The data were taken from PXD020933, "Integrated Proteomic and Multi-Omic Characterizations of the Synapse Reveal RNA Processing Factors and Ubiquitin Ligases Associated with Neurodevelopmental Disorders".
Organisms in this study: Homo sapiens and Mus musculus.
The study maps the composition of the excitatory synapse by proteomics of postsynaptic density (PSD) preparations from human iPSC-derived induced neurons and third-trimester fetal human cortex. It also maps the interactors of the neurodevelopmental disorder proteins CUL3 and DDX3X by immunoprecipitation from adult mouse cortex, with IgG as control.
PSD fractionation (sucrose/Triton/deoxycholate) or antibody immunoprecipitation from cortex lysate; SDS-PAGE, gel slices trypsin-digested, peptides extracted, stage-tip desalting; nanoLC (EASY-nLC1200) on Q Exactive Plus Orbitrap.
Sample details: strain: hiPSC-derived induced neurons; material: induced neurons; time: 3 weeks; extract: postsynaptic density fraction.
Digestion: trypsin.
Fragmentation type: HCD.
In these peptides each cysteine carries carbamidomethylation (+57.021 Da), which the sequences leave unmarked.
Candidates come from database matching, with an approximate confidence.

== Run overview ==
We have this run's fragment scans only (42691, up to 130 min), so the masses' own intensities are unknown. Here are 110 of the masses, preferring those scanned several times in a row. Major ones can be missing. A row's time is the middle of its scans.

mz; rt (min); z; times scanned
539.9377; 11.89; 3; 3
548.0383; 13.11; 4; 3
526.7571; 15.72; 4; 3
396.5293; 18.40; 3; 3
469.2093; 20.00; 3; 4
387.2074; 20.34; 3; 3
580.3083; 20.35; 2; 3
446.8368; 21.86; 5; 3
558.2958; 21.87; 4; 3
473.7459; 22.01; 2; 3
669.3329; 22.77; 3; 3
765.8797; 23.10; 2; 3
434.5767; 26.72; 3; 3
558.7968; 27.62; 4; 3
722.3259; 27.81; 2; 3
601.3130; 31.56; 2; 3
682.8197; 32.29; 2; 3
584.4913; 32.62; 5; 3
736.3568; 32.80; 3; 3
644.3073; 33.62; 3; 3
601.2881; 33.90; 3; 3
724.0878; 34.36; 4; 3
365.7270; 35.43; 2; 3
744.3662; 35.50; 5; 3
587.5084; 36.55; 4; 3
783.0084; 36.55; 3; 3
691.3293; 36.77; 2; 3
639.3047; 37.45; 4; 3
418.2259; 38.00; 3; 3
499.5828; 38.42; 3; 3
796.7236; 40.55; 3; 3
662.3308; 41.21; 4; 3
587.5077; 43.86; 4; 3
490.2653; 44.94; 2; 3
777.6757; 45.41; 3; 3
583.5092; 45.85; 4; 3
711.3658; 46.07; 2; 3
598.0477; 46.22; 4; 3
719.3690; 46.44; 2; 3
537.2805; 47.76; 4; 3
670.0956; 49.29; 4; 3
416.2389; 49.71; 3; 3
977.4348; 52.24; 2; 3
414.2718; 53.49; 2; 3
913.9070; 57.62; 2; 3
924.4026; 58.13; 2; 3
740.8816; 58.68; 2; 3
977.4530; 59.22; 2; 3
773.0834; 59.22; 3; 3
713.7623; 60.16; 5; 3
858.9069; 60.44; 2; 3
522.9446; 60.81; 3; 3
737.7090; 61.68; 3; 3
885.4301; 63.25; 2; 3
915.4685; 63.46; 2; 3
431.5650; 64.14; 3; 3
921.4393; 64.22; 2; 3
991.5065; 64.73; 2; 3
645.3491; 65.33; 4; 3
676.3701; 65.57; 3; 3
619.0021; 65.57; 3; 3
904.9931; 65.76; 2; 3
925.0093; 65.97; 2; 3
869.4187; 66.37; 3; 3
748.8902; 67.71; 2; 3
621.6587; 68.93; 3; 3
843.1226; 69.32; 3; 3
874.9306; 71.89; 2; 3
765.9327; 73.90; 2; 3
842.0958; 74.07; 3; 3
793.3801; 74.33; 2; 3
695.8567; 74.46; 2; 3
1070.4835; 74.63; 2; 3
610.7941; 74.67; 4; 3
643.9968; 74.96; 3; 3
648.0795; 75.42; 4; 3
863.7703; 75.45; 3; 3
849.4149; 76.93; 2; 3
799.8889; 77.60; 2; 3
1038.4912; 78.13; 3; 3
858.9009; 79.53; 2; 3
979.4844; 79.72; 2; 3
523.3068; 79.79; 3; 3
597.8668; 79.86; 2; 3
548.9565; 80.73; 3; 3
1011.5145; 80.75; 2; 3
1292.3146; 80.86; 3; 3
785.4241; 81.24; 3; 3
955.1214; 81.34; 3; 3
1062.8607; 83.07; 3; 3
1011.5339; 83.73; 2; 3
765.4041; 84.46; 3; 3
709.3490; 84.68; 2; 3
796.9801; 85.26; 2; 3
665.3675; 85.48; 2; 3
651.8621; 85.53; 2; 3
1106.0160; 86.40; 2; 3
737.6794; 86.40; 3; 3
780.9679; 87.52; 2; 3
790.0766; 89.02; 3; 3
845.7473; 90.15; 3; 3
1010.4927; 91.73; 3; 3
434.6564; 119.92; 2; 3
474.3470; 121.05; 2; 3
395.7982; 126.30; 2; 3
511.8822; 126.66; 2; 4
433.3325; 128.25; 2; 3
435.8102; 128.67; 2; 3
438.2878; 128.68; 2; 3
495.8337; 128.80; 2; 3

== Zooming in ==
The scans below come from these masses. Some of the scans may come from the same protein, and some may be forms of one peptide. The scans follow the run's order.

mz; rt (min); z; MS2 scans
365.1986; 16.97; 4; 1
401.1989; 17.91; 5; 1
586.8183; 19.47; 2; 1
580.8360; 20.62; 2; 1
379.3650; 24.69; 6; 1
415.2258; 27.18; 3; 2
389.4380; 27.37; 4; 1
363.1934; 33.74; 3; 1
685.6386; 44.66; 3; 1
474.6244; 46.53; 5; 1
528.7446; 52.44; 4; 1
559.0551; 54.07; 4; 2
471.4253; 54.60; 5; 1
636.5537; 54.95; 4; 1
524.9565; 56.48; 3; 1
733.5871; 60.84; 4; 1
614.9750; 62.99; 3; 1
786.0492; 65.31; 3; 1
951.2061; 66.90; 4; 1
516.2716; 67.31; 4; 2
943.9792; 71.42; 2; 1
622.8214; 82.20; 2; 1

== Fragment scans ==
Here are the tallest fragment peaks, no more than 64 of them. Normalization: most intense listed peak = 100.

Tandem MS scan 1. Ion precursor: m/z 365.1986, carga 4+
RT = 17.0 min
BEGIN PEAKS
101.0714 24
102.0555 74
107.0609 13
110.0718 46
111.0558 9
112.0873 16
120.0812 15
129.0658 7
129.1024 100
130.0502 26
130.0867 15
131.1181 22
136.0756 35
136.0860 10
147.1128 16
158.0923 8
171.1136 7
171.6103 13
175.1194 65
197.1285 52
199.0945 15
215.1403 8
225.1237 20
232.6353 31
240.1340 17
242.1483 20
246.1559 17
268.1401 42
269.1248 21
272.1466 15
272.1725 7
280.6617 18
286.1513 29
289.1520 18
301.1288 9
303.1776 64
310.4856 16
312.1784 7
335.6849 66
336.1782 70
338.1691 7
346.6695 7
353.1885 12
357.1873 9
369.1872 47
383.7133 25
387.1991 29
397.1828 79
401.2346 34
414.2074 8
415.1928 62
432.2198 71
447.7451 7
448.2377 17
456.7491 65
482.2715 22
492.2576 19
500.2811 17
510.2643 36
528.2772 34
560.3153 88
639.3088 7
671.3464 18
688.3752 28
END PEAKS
Best match: ERELELQKEQR
P(correct): 99%
Also possible: -
Fragment ions:
101.0714 immonium Q
102.0555 a1
112.0873 immonium R-NH3
158.0923 y1-NH3
175.1194 y1
199.0945 b3-H2O^2
242.1483 int. LQ
268.1401 b2-H2O
269.1248 b2-NH3
272.1466 y4-NH3^2
280.6617 y4^2
286.1513 b2
303.1776 y2
335.6849 y5-H2O^2
336.1782 y5-NH3^2
387.1991 a3
397.1828 b3-H2O
401.2346 y6^2
414.2074 y3-H2O
415.1928 b3
432.2198 y3
456.7491 y7-H2O^2
500.2811 a4
510.2643 b4-H2O
528.2772 b4
560.3153 y4
639.3088 b5-H2O
671.3464 y5-NH3
688.3752 y5

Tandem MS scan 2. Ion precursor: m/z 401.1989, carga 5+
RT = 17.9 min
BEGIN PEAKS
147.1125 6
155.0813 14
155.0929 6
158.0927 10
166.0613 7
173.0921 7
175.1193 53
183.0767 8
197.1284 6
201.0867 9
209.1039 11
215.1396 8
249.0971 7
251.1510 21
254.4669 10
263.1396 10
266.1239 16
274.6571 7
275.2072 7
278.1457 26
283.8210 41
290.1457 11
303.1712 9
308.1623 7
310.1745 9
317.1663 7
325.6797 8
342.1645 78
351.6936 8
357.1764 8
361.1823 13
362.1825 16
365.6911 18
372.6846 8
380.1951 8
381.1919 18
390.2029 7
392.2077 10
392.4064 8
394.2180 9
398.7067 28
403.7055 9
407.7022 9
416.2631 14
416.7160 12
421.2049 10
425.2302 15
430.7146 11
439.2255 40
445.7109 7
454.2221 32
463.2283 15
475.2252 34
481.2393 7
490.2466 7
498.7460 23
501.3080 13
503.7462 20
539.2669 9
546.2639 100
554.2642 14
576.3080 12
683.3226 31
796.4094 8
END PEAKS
Best match: HQKHQAFEAELHANADR
P(correct): 99%
Also possible: -
Fragment ions:
158.0927 y1-NH3
173.0921 int. EA-CO
175.1193 y1
183.0767 int. EA-H2O
201.0867 int. EA
209.1039 int. HA
249.0971 b2-NH3
251.1510 int. LH
266.1239 b2
290.1457 y2
342.1645 y6^2
357.1764 b6-NH3^2
361.1823 y3
362.1825 int. ELH-H2O
365.6911 b6^2
380.1951 int. ELH
394.2180 b3
398.7067 y7^2
430.7146 b7-NH3^2
439.2255 b7^2
454.2221 y8-H2O^2
463.2283 y8^2
475.2252 y4
498.7460 y9^2
503.7462 b8^2
539.2669 b9^2
546.2639 y5
554.2642 y10-H2O^2
683.3226 y6
796.4094 y7

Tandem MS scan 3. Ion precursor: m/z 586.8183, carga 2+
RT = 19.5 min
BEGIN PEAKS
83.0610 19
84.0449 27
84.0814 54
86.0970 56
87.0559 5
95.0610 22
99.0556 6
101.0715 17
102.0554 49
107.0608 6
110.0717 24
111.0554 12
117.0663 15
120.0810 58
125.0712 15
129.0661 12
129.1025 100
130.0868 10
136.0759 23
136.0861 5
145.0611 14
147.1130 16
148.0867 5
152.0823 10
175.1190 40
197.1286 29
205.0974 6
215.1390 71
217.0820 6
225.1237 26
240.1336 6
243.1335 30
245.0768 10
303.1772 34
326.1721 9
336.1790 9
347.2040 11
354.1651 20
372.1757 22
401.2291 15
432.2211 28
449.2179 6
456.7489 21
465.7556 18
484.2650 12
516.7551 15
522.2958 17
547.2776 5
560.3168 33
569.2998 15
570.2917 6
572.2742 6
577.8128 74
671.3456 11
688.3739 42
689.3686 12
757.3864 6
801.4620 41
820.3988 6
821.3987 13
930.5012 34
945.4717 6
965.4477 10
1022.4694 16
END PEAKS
Relative to scan 1, this peptide measures about 285.14 Da lighter. Shared peaks include scan 1's y1, y2, y3, y4, y5 and y6^2. Shifted by that mass: that scan's b4 to 243.1335 (b2 here).
Best match: ELELQKEQR
P(correct): 99%
Also possible: -
Fragment ions:
84.0449 immonium E-H2O
84.0814 immonium K-NH3
86.0970 immonium L/I
101.0715 immonium Q
102.0554 a1
175.1190 y1
215.1390 a2
225.1237 b2-H2O
243.1335 b2
303.1772 y2
336.1790 y5-NH3^2
354.1651 b3-H2O
372.1757 b3
401.2291 y6^2
432.2211 y3
456.7489 y7-H2O^2
465.7556 y7^2
522.2958 y8^2
560.3168 y4
577.8128 precursor-H2O^2
671.3456 y5-NH3
688.3739 y5
801.4620 y6
930.5012 y7

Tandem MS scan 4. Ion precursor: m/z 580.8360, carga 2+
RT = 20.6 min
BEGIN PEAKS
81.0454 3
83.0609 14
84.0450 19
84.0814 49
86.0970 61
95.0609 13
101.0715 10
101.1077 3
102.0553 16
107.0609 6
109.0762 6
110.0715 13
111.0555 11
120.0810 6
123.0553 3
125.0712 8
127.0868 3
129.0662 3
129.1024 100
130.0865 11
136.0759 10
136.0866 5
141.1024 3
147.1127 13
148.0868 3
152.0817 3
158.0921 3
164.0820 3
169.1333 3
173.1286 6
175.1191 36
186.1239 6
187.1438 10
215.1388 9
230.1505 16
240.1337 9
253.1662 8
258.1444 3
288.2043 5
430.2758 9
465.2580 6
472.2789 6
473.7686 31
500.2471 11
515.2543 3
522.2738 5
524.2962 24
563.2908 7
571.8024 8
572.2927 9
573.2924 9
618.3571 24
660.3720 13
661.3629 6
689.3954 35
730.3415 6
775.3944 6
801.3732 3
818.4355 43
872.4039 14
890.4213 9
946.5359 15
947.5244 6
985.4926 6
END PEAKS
Best match: ITKEAGSVSLR
P(correct): 99%
Also possible: -
Fragment ions:
84.0450 immonium E-H2O
84.0814 immonium K-NH3
86.0970 immonium L/I
101.1077 immonium K
102.0553 immonium E
158.0921 y1-NH3
175.1191 y1
187.1438 a2
215.1388 b2
288.2043 y2
465.2580 y9-NH3^2
472.2789 b4
473.7686 y9^2
524.2962 y10^2
618.3571 y6
689.3954 y7
818.4355 y8
946.5359 y9
Another precursor seems to contribute: LRDDTEAAIR [z=2] - y4 430.2758, b4 500.2471, y6 660.3720, b6 730.3415, y7 775.3944, b7 801.3732, y8 890.4213, b9 985.4926

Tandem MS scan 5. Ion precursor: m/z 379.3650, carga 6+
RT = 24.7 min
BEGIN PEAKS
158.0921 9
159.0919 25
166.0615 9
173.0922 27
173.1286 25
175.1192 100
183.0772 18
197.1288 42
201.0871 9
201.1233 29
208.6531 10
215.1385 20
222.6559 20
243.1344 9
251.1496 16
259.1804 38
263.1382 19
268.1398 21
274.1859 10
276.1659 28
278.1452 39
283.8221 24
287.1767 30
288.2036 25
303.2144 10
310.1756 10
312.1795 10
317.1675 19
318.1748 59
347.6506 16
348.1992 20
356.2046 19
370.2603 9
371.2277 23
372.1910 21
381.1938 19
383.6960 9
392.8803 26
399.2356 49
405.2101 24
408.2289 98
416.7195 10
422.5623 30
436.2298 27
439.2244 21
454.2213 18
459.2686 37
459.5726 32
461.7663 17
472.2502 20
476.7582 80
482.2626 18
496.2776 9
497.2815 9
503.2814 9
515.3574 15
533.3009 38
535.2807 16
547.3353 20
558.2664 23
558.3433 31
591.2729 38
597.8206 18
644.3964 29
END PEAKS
Against scan 2, this peptide measures about 269.19 Da heavier. Recurring here: that scan's b7^2 and y1. Shifted by that mass, divided by the ion's charge: scan 2's y6^2 to 476.7582 (y8^2 here), y7^2 to 533.3009 (y9^2 here), y8^2 to 597.8206 (y10^2 here).
Best match: HQKHQAFEAELHANADRIR
P(correct): 99%
Also possible: -
Fragment ions:
158.0921 y1-NH3
175.1192 y1
222.6559 y3^2
288.2036 y2
318.1748 y8^3
408.2289 y7^2
422.5623 y11^3
436.2298 int. LHAN
439.2244 b7^2
476.7582 y8^2
533.3009 y9^2
597.8206 y10^2

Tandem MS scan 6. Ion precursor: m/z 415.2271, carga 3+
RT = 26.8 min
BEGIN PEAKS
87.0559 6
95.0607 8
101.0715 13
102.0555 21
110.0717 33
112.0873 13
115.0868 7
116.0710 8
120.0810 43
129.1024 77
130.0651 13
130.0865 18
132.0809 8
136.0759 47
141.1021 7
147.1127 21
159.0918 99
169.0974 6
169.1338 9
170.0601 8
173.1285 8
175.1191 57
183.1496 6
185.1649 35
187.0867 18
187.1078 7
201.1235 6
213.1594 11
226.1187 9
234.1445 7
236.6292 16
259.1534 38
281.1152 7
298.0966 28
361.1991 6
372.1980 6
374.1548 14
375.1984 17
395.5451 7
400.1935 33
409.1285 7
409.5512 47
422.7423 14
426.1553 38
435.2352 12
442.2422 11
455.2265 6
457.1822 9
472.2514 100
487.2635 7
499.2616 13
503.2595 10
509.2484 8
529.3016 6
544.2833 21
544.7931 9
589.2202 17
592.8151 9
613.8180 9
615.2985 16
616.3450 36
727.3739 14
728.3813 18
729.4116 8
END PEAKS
Best match: RNEVLDRWR
P(correct): 99%
Also possible: -
Fragment ions:
87.0559 immonium N
102.0555 immonium E
112.0873 immonium R-NH3
159.0918 immonium W
175.1191 y1
259.1534 y3^2
361.1991 y2
372.1980 a3
400.1935 b3
409.5512 precursor-NH3^3
422.7423 y6^2
442.2422 b7^2
487.2635 y7^2
499.2616 b4
544.2833 y8^2
615.2985 y4-NH3
727.3739 b6
728.3813 y5-NH3

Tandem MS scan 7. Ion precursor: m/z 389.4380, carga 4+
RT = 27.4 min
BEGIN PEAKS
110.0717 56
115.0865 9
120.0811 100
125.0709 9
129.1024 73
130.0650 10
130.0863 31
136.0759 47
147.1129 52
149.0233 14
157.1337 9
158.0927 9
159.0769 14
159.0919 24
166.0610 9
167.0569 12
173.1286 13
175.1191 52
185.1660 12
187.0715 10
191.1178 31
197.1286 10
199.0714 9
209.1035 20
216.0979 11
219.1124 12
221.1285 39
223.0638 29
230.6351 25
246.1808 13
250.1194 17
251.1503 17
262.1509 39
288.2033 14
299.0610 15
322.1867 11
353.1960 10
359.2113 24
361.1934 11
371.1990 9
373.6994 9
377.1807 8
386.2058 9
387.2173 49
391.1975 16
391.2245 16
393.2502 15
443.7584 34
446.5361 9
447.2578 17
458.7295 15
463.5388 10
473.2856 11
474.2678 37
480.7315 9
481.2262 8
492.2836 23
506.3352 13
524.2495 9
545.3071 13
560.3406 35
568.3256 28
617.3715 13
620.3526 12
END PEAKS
Best match: ISQEHLADHFDSR
P(correct): 99%
Also possible: -
Fragment ions:
110.0717 immonium H
120.0811 immonium F
158.0927 y1-NH3
173.1286 a2
175.1191 y1
262.1509 y2
322.1867 int. HLA
377.1807 y3
480.7315 y8^2
481.2262 y12^3
524.2495 y4

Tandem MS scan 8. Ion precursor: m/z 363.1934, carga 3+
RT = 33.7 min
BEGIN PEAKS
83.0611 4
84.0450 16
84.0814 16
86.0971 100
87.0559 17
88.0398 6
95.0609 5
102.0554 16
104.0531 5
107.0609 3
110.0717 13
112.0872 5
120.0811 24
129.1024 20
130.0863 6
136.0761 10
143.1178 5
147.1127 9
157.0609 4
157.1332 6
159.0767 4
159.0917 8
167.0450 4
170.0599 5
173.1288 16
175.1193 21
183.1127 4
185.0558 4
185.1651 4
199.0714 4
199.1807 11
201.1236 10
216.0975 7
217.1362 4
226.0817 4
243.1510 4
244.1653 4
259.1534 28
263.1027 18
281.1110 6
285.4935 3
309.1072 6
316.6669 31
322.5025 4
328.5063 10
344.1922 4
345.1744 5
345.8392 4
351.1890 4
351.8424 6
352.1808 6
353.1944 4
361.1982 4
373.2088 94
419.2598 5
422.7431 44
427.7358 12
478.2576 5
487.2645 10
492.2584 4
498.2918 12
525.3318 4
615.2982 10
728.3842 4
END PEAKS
Against scan 6, this peptide measures about 156.10 Da lighter. Recurring here: that scan's y1, y2, y3^2, y6^2 and y7^2.
Best match: NEVLDRWR
P(correct): 99%
Also possible: -
Fragment ions:
84.0450 immonium E-H2O
86.0971 immonium L/I
87.0559 a1
88.0398 immonium D
102.0554 immonium E
112.0872 immonium R-NH3
159.0917 immonium W
175.1193 y1
216.0975 a2
226.0817 b2-H2O
259.1534 y3^2
316.6669 y4^2
361.1982 y2
373.2088 y5^2
422.7431 y6^2
478.2576 y7-H2O^2
487.2645 y7^2
615.2982 y4-NH3
728.3842 y5-NH3

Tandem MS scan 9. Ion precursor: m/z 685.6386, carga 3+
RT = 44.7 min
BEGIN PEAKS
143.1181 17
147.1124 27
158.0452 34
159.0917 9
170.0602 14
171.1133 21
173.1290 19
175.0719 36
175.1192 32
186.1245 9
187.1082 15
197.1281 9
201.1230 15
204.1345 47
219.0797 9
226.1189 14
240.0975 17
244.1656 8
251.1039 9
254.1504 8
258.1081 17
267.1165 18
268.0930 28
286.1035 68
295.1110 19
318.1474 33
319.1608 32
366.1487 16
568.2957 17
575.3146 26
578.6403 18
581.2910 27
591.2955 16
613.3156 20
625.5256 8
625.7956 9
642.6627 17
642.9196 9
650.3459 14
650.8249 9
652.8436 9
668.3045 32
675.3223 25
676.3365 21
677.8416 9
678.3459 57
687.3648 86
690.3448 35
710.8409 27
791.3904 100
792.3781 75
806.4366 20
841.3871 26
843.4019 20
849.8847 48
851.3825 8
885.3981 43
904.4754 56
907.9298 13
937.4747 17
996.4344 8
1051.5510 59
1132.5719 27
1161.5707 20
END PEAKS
Best match: [Formyl]-EQADYCVSHMKPYVDGK
P(correct): 90%
Also possible: -
Fragment ions:
147.1124 y1
158.0452 b1
186.1245 y2-H2O
187.1082 y2-NH3
204.1345 y2
258.1081 a2
268.0930 b2-H2O
286.1035 b2
319.1608 y3
581.2910 y5
678.3459 y6
710.8409 y12^2
792.3781 y13^2
806.4366 y7
849.8847 y14^2
885.3981 y15^2
937.4747 y8
1161.5707 y10

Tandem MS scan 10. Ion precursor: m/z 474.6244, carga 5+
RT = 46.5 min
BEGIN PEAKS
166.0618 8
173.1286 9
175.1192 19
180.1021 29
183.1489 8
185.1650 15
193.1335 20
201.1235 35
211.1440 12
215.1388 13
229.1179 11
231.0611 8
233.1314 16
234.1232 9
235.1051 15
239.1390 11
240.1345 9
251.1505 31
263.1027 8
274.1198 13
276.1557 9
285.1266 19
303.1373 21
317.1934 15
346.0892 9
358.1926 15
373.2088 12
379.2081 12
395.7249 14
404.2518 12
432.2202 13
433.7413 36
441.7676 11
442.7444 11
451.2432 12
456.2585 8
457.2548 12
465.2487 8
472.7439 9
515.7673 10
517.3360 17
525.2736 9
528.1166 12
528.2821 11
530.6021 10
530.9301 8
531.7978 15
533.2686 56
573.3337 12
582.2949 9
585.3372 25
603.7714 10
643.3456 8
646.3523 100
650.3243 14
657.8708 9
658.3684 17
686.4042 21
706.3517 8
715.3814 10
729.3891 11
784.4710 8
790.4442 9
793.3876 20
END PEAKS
Best match: LHQFFRDM[Oxidation]DDEESWIKEK
P(correct): 90%
Also possible: -
Fragment ions:
251.1505 b2
276.1557 y2
379.2081 b3
395.7249 y6^2
404.2518 y3
451.2432 y7-H2O^2
472.7439 b7^2
515.7673 y8-H2O^2
517.3360 y4
603.7714 b9^2
790.4442 y6

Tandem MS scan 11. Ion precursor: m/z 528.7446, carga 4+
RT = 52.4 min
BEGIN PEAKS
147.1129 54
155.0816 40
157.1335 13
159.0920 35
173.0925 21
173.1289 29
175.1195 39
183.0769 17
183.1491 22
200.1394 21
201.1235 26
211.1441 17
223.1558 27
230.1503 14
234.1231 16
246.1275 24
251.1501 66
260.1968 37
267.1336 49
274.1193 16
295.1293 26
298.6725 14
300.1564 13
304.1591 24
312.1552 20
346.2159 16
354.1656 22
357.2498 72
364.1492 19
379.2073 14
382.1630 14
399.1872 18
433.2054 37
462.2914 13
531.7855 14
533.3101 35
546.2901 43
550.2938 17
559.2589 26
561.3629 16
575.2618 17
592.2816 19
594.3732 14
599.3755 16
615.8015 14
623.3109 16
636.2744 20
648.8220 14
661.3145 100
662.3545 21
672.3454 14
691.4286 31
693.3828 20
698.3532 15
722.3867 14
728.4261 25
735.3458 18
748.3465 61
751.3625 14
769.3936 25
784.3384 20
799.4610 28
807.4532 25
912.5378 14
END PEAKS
Relative to scan 10, the neutral mass is about 257.14 Da lighter. Recurring here: that scan's b2 and b3. Moved by the same mass: scan 10's y3 to 147.1129 (y1 here), y4 to 260.1968 (y2 here), y6 to 533.3101 (y4 here).
Best match: LHQFFRDM[Oxidation]DDEESWIK
P(correct): 90%
Also possible: -
Fragment ions:
147.1129 y1
159.0920 immonium W
223.1558 a2
251.1501 b2
260.1968 y2
379.2073 b3
533.3101 y4
662.3545 y5
Another precursor seems to contribute: EADETKLAEEIPLK [z=3] - y3 357.2498, y5 599.3755, y7 799.4610, y8 912.5378

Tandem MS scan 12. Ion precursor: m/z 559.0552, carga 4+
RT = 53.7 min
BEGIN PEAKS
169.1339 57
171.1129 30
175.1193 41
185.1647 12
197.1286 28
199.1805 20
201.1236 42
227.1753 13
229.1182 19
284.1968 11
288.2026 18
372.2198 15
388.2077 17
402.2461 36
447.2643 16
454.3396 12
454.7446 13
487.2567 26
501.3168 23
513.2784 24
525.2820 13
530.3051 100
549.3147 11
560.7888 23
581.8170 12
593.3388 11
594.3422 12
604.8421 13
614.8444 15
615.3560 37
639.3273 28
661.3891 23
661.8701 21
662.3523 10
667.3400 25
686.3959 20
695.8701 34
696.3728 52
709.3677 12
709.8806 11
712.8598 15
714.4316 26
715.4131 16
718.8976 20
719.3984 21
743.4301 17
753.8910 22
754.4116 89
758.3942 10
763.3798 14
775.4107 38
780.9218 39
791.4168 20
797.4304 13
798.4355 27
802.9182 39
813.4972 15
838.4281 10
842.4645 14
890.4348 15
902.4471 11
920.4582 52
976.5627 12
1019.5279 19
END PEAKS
Best match: KLLVGSEDYGRDLTGVQNLR
P(correct): 99%
Also possible: -
Fragment ions:
169.1339 b3-H2O^2
175.1193 y1
288.2026 y2
402.2461 y3
454.3396 b4
513.2784 y4-NH3
530.3051 y4
614.8444 y11^2
667.3400 b12^2
686.3959 y6
696.3728 y12^2
753.8910 y13^2
802.9182 b15^2
842.4645 b8
890.4348 y16^2

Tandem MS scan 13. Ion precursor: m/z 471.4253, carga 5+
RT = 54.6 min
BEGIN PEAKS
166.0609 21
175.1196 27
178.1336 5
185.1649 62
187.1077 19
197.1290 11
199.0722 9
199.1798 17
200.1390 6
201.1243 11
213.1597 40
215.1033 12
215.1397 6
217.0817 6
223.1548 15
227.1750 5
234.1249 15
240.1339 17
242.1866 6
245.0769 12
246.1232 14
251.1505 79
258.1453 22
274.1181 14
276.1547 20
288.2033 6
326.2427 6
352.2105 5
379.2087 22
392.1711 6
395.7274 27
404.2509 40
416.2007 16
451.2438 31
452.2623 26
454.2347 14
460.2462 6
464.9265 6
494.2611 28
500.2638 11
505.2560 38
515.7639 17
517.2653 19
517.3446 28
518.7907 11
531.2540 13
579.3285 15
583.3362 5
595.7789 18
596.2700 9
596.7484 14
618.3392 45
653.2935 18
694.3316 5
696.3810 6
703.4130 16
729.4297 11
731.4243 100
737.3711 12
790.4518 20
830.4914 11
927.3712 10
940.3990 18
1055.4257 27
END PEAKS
Against scan 10, the neutral mass is about 16.00 Da lighter. Shared peaks include scan 10's b2, b3, y2, y3, y4, y6 and y6^2. Moved by the same mass, divided by the ion's charge: that scan's b9^2 to 595.7789.
Best match: LHQFFRDMDDEESWIKEK
P(correct): 99%
Also possible: -
Fragment ions:
223.1548 a2
251.1505 b2
258.1453 y2-H2O
276.1547 y2
352.2105 y5^2
379.2087 b3
395.7274 y6^2
404.2509 y3
451.2438 y7-H2O^2
460.2462 y7^2
515.7639 y8-H2O^2
517.3446 y4
595.7789 b9^2
653.2935 b10^2
703.4130 y5
790.4518 y6

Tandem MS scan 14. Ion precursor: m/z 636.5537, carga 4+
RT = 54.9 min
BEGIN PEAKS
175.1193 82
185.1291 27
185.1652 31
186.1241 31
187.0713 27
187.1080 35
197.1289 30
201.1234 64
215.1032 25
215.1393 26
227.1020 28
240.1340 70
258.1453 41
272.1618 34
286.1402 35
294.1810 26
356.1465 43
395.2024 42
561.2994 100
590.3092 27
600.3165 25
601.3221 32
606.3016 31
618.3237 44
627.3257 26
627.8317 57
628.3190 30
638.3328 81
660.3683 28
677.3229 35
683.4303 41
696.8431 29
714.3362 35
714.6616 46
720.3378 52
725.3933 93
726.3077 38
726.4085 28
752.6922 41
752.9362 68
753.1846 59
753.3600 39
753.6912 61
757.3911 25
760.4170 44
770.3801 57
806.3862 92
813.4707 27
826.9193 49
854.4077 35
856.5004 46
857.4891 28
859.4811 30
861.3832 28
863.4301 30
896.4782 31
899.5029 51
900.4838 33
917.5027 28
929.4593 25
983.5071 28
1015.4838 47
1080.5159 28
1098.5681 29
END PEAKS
Best match: ADVVESW[Dioxidation]IGEKENSLKTDDYGR
P(correct): 35%
Also possible: -
Fragment ions:
175.1193 y1
187.0713 b2
258.1453 a3
286.1402 b3
395.2024 y3
677.3229 y17^3
720.3378 y18^3
726.3077 y6
753.3600 y19^3
753.6912 y19^3 13C
806.3862 y14^2
854.4077 y7
1015.4838 y17^2

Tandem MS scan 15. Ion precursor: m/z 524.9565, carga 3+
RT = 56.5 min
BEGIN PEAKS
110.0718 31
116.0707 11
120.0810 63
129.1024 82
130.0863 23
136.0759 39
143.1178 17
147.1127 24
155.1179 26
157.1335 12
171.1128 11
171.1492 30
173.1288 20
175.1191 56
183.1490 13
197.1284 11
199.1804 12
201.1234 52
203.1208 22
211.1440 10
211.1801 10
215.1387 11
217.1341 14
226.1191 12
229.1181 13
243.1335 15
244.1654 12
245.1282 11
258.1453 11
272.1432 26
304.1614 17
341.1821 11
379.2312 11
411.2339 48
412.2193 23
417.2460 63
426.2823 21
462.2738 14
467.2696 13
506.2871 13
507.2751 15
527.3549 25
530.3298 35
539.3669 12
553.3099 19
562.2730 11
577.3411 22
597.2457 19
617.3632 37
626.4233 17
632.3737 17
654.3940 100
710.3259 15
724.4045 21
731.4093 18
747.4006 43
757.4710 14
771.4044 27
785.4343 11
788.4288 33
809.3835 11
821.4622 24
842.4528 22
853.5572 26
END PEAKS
Best match: IRGVIDMGNSLIER
P(correct): 99%
Also possible: -
Fragment ions:
175.1191 y1
304.1614 y2
417.2460 y3
426.2823 b4
530.3298 y4
539.3669 b5
617.3632 y5
654.3940 b6
731.4093 y6
771.4044 y7-NH3
785.4343 b7
788.4288 y7
842.4528 b8

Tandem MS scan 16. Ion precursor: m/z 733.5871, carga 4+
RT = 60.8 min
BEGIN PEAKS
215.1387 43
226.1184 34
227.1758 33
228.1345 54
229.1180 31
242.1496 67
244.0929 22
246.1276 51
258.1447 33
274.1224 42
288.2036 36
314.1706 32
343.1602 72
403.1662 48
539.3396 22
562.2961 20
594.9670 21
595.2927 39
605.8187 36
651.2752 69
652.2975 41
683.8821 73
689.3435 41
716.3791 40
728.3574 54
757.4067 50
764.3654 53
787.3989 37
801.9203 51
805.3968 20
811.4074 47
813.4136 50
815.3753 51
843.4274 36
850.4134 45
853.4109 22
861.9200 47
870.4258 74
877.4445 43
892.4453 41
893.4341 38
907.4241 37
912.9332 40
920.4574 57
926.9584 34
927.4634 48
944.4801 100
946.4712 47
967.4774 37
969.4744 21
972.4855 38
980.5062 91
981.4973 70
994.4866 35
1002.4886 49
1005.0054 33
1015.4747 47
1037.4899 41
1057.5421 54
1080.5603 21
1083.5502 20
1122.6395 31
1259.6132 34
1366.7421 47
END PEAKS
Best match: CIELDCWDGPDGM[Oxidation]PVIYHGHTLTTK
P(correct): 90%
Also possible: -
Fragment ions:
246.1276 a2
274.1224 b2
403.1662 b3
594.9670 y16^3
683.8821 y12^2
843.4274 y15^2
877.4445 y8-NH3
920.4574 y17^2
969.4744 y18-NH3^2
1057.5421 y9
1366.7421 y12

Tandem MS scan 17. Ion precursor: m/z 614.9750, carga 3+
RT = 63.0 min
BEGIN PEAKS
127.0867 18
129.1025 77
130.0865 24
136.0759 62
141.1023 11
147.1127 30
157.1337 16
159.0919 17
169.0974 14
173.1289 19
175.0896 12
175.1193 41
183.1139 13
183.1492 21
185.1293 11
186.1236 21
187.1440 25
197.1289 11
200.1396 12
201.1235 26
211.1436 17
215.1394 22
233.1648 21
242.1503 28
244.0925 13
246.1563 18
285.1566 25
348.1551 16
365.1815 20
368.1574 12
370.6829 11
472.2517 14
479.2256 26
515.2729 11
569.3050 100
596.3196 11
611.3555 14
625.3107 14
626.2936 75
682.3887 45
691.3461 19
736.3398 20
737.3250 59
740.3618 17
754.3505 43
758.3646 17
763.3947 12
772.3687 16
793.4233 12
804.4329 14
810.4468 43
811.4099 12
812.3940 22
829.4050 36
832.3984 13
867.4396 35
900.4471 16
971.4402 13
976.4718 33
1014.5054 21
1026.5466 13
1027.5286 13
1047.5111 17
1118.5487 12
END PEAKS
Best match: AKLDENSAFLQFNW[Dioxidation]K
P(correct): 90%
Also possible: -
Fragment ions:
129.1025 y1-H2O
130.0865 y1-NH3
147.1127 y1
159.0919 immonium W
183.1139 b2-NH3
200.1396 b2
348.1551 y2-NH3
365.1815 y2
370.6829 b7-H2O^2
479.2256 y3
626.2936 y4
737.3250 y5-NH3
740.3618 b7-H2O
754.3505 y5
758.3646 b7
829.4050 b8
867.4396 y6
976.4718 b9
1014.5054 y7

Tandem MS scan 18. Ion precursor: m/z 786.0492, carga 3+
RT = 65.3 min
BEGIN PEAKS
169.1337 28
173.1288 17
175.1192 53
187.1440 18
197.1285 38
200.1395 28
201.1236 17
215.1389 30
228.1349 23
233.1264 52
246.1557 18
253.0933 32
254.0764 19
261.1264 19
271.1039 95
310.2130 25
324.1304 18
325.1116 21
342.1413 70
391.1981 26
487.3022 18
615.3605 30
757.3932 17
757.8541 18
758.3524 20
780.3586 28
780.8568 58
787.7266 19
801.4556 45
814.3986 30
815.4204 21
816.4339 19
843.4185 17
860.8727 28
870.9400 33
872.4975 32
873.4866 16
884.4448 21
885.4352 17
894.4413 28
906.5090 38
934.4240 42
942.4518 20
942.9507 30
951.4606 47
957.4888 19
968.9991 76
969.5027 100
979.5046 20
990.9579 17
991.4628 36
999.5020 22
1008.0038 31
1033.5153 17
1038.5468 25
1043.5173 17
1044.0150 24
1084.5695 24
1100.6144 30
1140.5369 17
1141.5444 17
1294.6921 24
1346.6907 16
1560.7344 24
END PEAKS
Best match: [Formyl]-NQALNTDNYGHDLASVQALQR
P(correct): 65%
Also possible: -
Fragment ions:
175.1192 y1
253.0933 b2-H2O
254.0764 b2-NH3
271.1039 b2
324.1304 b3-H2O
325.1116 b3-NH3
342.1413 b3
487.3022 y4
615.3605 y5
801.4556 y7
872.4975 y8
885.4352 y16-H2O^2
894.4413 y16^2
942.4518 y17-H2O^2
942.9507 y17-NH3^2
951.4606 y17^2
1008.0038 y18^2
1043.5173 y19^2
1044.0150 y19^2 13C
1100.6144 y10
1294.6921 y12

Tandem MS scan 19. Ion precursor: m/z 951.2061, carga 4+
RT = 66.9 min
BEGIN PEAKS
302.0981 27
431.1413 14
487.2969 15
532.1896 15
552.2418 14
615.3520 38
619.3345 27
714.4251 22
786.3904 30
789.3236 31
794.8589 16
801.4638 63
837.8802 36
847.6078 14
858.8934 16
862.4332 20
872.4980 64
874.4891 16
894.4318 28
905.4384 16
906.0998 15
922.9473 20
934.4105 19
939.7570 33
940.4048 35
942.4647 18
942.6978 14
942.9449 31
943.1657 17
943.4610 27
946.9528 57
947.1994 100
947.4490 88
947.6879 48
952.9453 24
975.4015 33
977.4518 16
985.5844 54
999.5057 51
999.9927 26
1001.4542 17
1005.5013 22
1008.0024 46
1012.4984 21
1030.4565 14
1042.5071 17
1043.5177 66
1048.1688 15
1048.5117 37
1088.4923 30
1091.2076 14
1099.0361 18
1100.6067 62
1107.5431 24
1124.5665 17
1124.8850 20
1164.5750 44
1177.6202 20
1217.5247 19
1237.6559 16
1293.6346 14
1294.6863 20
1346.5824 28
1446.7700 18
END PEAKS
Best match: DADETKEWIEEKNQALNTDNYGHDLASVQALQR
P(correct): 99%
Also possible: -
Fragment ions:
302.0981 b3
431.1413 b4
487.2969 y4
532.1896 b5
615.3520 y5
619.3345 y11^2
714.4251 y6
786.3904 y14^2
789.3236 b7
794.8589 b13^2
801.4638 y7
858.8934 b14^2
862.4332 y23^3
872.4980 y8
894.4318 y16^2
905.4384 y24^3
939.7570 b24^3
942.4647 y17-H2O^2
942.9449 y17-NH3^2
946.9528 precursor-NH3^4
947.1994 precursor-NH3^4 13C
947.4490 precursor-NH3^4 13C2
975.4015 b8
977.4518 b25^3
985.5844 y9
999.5057 y18-NH3^2
1008.0024 y18^2
1043.5177 y19^2
1048.1688 y27^3
1048.5117 y27^3 13C
1088.4923 b9
1099.0361 y20-NH3^2
1100.6067 y10
1107.5431 y20^2
1124.5665 y29^3
1164.5750 y21^2
1217.5247 b10
1237.6559 y11
1294.6863 y12
1346.5824 b11

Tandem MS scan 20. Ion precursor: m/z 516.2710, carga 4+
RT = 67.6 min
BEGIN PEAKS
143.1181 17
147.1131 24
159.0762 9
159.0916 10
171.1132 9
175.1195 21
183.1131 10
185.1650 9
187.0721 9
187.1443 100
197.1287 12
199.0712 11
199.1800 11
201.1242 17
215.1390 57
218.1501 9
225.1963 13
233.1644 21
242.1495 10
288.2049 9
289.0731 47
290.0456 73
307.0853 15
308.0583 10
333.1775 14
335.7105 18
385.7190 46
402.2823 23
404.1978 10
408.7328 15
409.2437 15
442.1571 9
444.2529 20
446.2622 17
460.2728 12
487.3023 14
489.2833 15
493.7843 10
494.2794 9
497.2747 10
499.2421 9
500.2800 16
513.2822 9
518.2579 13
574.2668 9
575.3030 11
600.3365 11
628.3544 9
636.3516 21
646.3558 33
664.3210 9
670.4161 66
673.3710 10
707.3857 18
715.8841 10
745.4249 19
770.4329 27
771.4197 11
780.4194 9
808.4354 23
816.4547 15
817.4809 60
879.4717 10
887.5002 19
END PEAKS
Best match: M[Oxidation]KQVEELYHSLLELGEK
P(correct): 90%
Also possible: -
Fragment ions:
147.1131 y1
333.1775 y3
404.1978 b3
446.2622 y4
513.2822 y9^2
575.3030 y5
715.8841 y12^2

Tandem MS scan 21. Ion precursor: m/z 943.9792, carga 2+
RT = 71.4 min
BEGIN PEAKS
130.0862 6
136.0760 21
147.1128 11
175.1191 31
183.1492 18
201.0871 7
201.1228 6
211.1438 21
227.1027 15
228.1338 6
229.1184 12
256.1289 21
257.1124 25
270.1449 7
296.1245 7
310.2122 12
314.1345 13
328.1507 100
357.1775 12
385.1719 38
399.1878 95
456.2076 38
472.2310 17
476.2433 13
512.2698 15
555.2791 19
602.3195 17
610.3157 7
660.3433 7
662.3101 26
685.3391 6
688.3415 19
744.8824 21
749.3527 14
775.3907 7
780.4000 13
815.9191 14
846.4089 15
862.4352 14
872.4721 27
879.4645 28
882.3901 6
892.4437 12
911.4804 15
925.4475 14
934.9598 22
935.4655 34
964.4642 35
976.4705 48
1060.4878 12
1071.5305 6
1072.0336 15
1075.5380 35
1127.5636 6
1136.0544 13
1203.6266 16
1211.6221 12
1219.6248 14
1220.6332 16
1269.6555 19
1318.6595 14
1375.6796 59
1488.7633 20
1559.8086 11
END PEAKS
Best match: [Formyl]-DLAALGDKVNSLGETAER
P(correct): 85%
Also possible: -
Fragment ions:
175.1191 y1
201.0871 int. AE
201.1228 int. SL
229.1184 a2
257.1124 b2
328.1507 b3
357.1775 int. ALGD
399.1878 b4
476.2433 y4
512.2698 b5
602.3195 y11^2
662.3101 y6
688.3415 y13^2
744.8824 y14^2
775.3907 y7
780.4000 y15^2
815.9191 y16^2
862.4352 y8
872.4721 y17^2
911.4804 b9
934.9598 precursor-H2O^2
935.4655 precursor-NH3^2
976.4705 y9
1075.5380 y10
1203.6266 y11
1318.6595 y12
1375.6796 y13
1488.7633 y14
1559.8086 y15

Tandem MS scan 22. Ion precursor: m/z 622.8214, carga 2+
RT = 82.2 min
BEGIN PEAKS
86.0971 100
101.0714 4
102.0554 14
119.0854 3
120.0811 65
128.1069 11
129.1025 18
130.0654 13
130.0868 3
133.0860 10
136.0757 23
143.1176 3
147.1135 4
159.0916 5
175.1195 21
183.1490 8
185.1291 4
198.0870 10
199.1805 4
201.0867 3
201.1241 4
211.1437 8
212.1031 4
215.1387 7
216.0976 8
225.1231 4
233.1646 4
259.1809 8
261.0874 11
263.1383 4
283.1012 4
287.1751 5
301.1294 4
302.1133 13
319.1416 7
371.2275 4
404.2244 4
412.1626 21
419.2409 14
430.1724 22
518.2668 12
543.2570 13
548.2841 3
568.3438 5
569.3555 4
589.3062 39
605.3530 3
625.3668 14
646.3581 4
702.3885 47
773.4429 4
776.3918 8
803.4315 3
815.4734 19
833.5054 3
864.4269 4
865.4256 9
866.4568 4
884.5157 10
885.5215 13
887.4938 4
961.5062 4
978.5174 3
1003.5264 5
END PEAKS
Best match: [Formyl]-WSQLLANSAAR
P(correct): 90%
Also possible: -
Fragment ions:
86.0971 immonium L/I
101.0714 immonium Q
159.0916 immonium W
175.1195 y1
185.1291 int. LA
198.0870 int. SQ-H2O
216.0976 int. SQ
302.1133 b2
404.2244 y4
412.1626 b3-H2O
430.1724 b3
518.2668 y5
543.2570 b4
589.3062 y6
702.3885 y7
815.4734 y8

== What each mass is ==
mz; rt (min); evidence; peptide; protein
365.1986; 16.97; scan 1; ERELELQKEQR; SPTAN1
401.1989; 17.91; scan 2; HQKHQAFEAELHANADR; SPTAN1
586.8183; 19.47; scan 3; ELELQKEQR; SPTAN1
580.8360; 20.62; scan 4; ITKEAGSVSLR; SPTAN1
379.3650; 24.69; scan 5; HQKHQAFEAELHANADRIR; SPTAN1
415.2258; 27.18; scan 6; RNEVLDRWR; SPTAN1
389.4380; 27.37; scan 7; ISQEHLADHFDSR; PLCG1
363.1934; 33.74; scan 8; NEVLDRWR; SPTAN1
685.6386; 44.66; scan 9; [Formyl]-EQADYCVSHMKPYVDGK; SPTAN1
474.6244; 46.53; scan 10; LHQFFRDM[Oxidation]DDEESWIKEK; SPTAN1
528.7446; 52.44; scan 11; LHQFFRDM[Oxidation]DDEESWIK; SPTAN1
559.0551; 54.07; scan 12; KLLVGSEDYGRDLTGVQNLR; SPTAN1
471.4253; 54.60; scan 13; LHQFFRDMDDEESWIKEK; SPTAN1
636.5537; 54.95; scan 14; ADVVESW[Dioxidation]IGEKENSLKTDDYGR (only a guess); SPTAN1, if the peptide is right
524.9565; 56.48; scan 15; IRGVIDMGNSLIER; SPTAN1
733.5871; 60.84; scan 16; CIELDCWDGPDGM[Oxidation]PVIYHGHTLTTK; PLCG1
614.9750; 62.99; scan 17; AKLDENSAFLQFNW[Dioxidation]K; SPTAN1
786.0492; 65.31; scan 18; [Formyl]-NQALNTDNYGHDLASVQALQR (uncertain); SPTAN1, if the peptide is right
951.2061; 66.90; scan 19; DADETKEWIEEKNQALNTDNYGHDLASVQALQR; SPTAN1
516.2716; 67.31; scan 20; M[Oxidation]KQVEELYHSLLELGEK; SPTAN1
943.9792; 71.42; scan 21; [Formyl]-DLAALGDKVNSLGETAER; SPTAN1
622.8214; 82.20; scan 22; [Formyl]-WSQLLANSAAR; SPTAN1

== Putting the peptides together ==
- Scans 1, 2, 3, 4, 5, 6, 8, 9, 10, 11, 12, 13, 15, 17, 19, 20, 21 and 22: 17 peptides of Spectrin alpha chain, non-erythrocytic 1 (SPTAN1, Q13813). These scans cover residues 1055-1082, 1241-1273, 1281-1298, 1526-1534, 1589-1619, 1766-1803, 1970-1984, 2065-2075, 2188-2198 and 2436-2452 of its 2472 residues. Scans 14 and 18 may belong here too.
- Scans 7 and 16: 2 peptides of 1-phosphatidylinositol 4,5-bisphosphate phosphodiesterase gamma-1 (PLCG1, P19174). These scans cover residues 363-387 and 1262-1274 of its 1290 residues.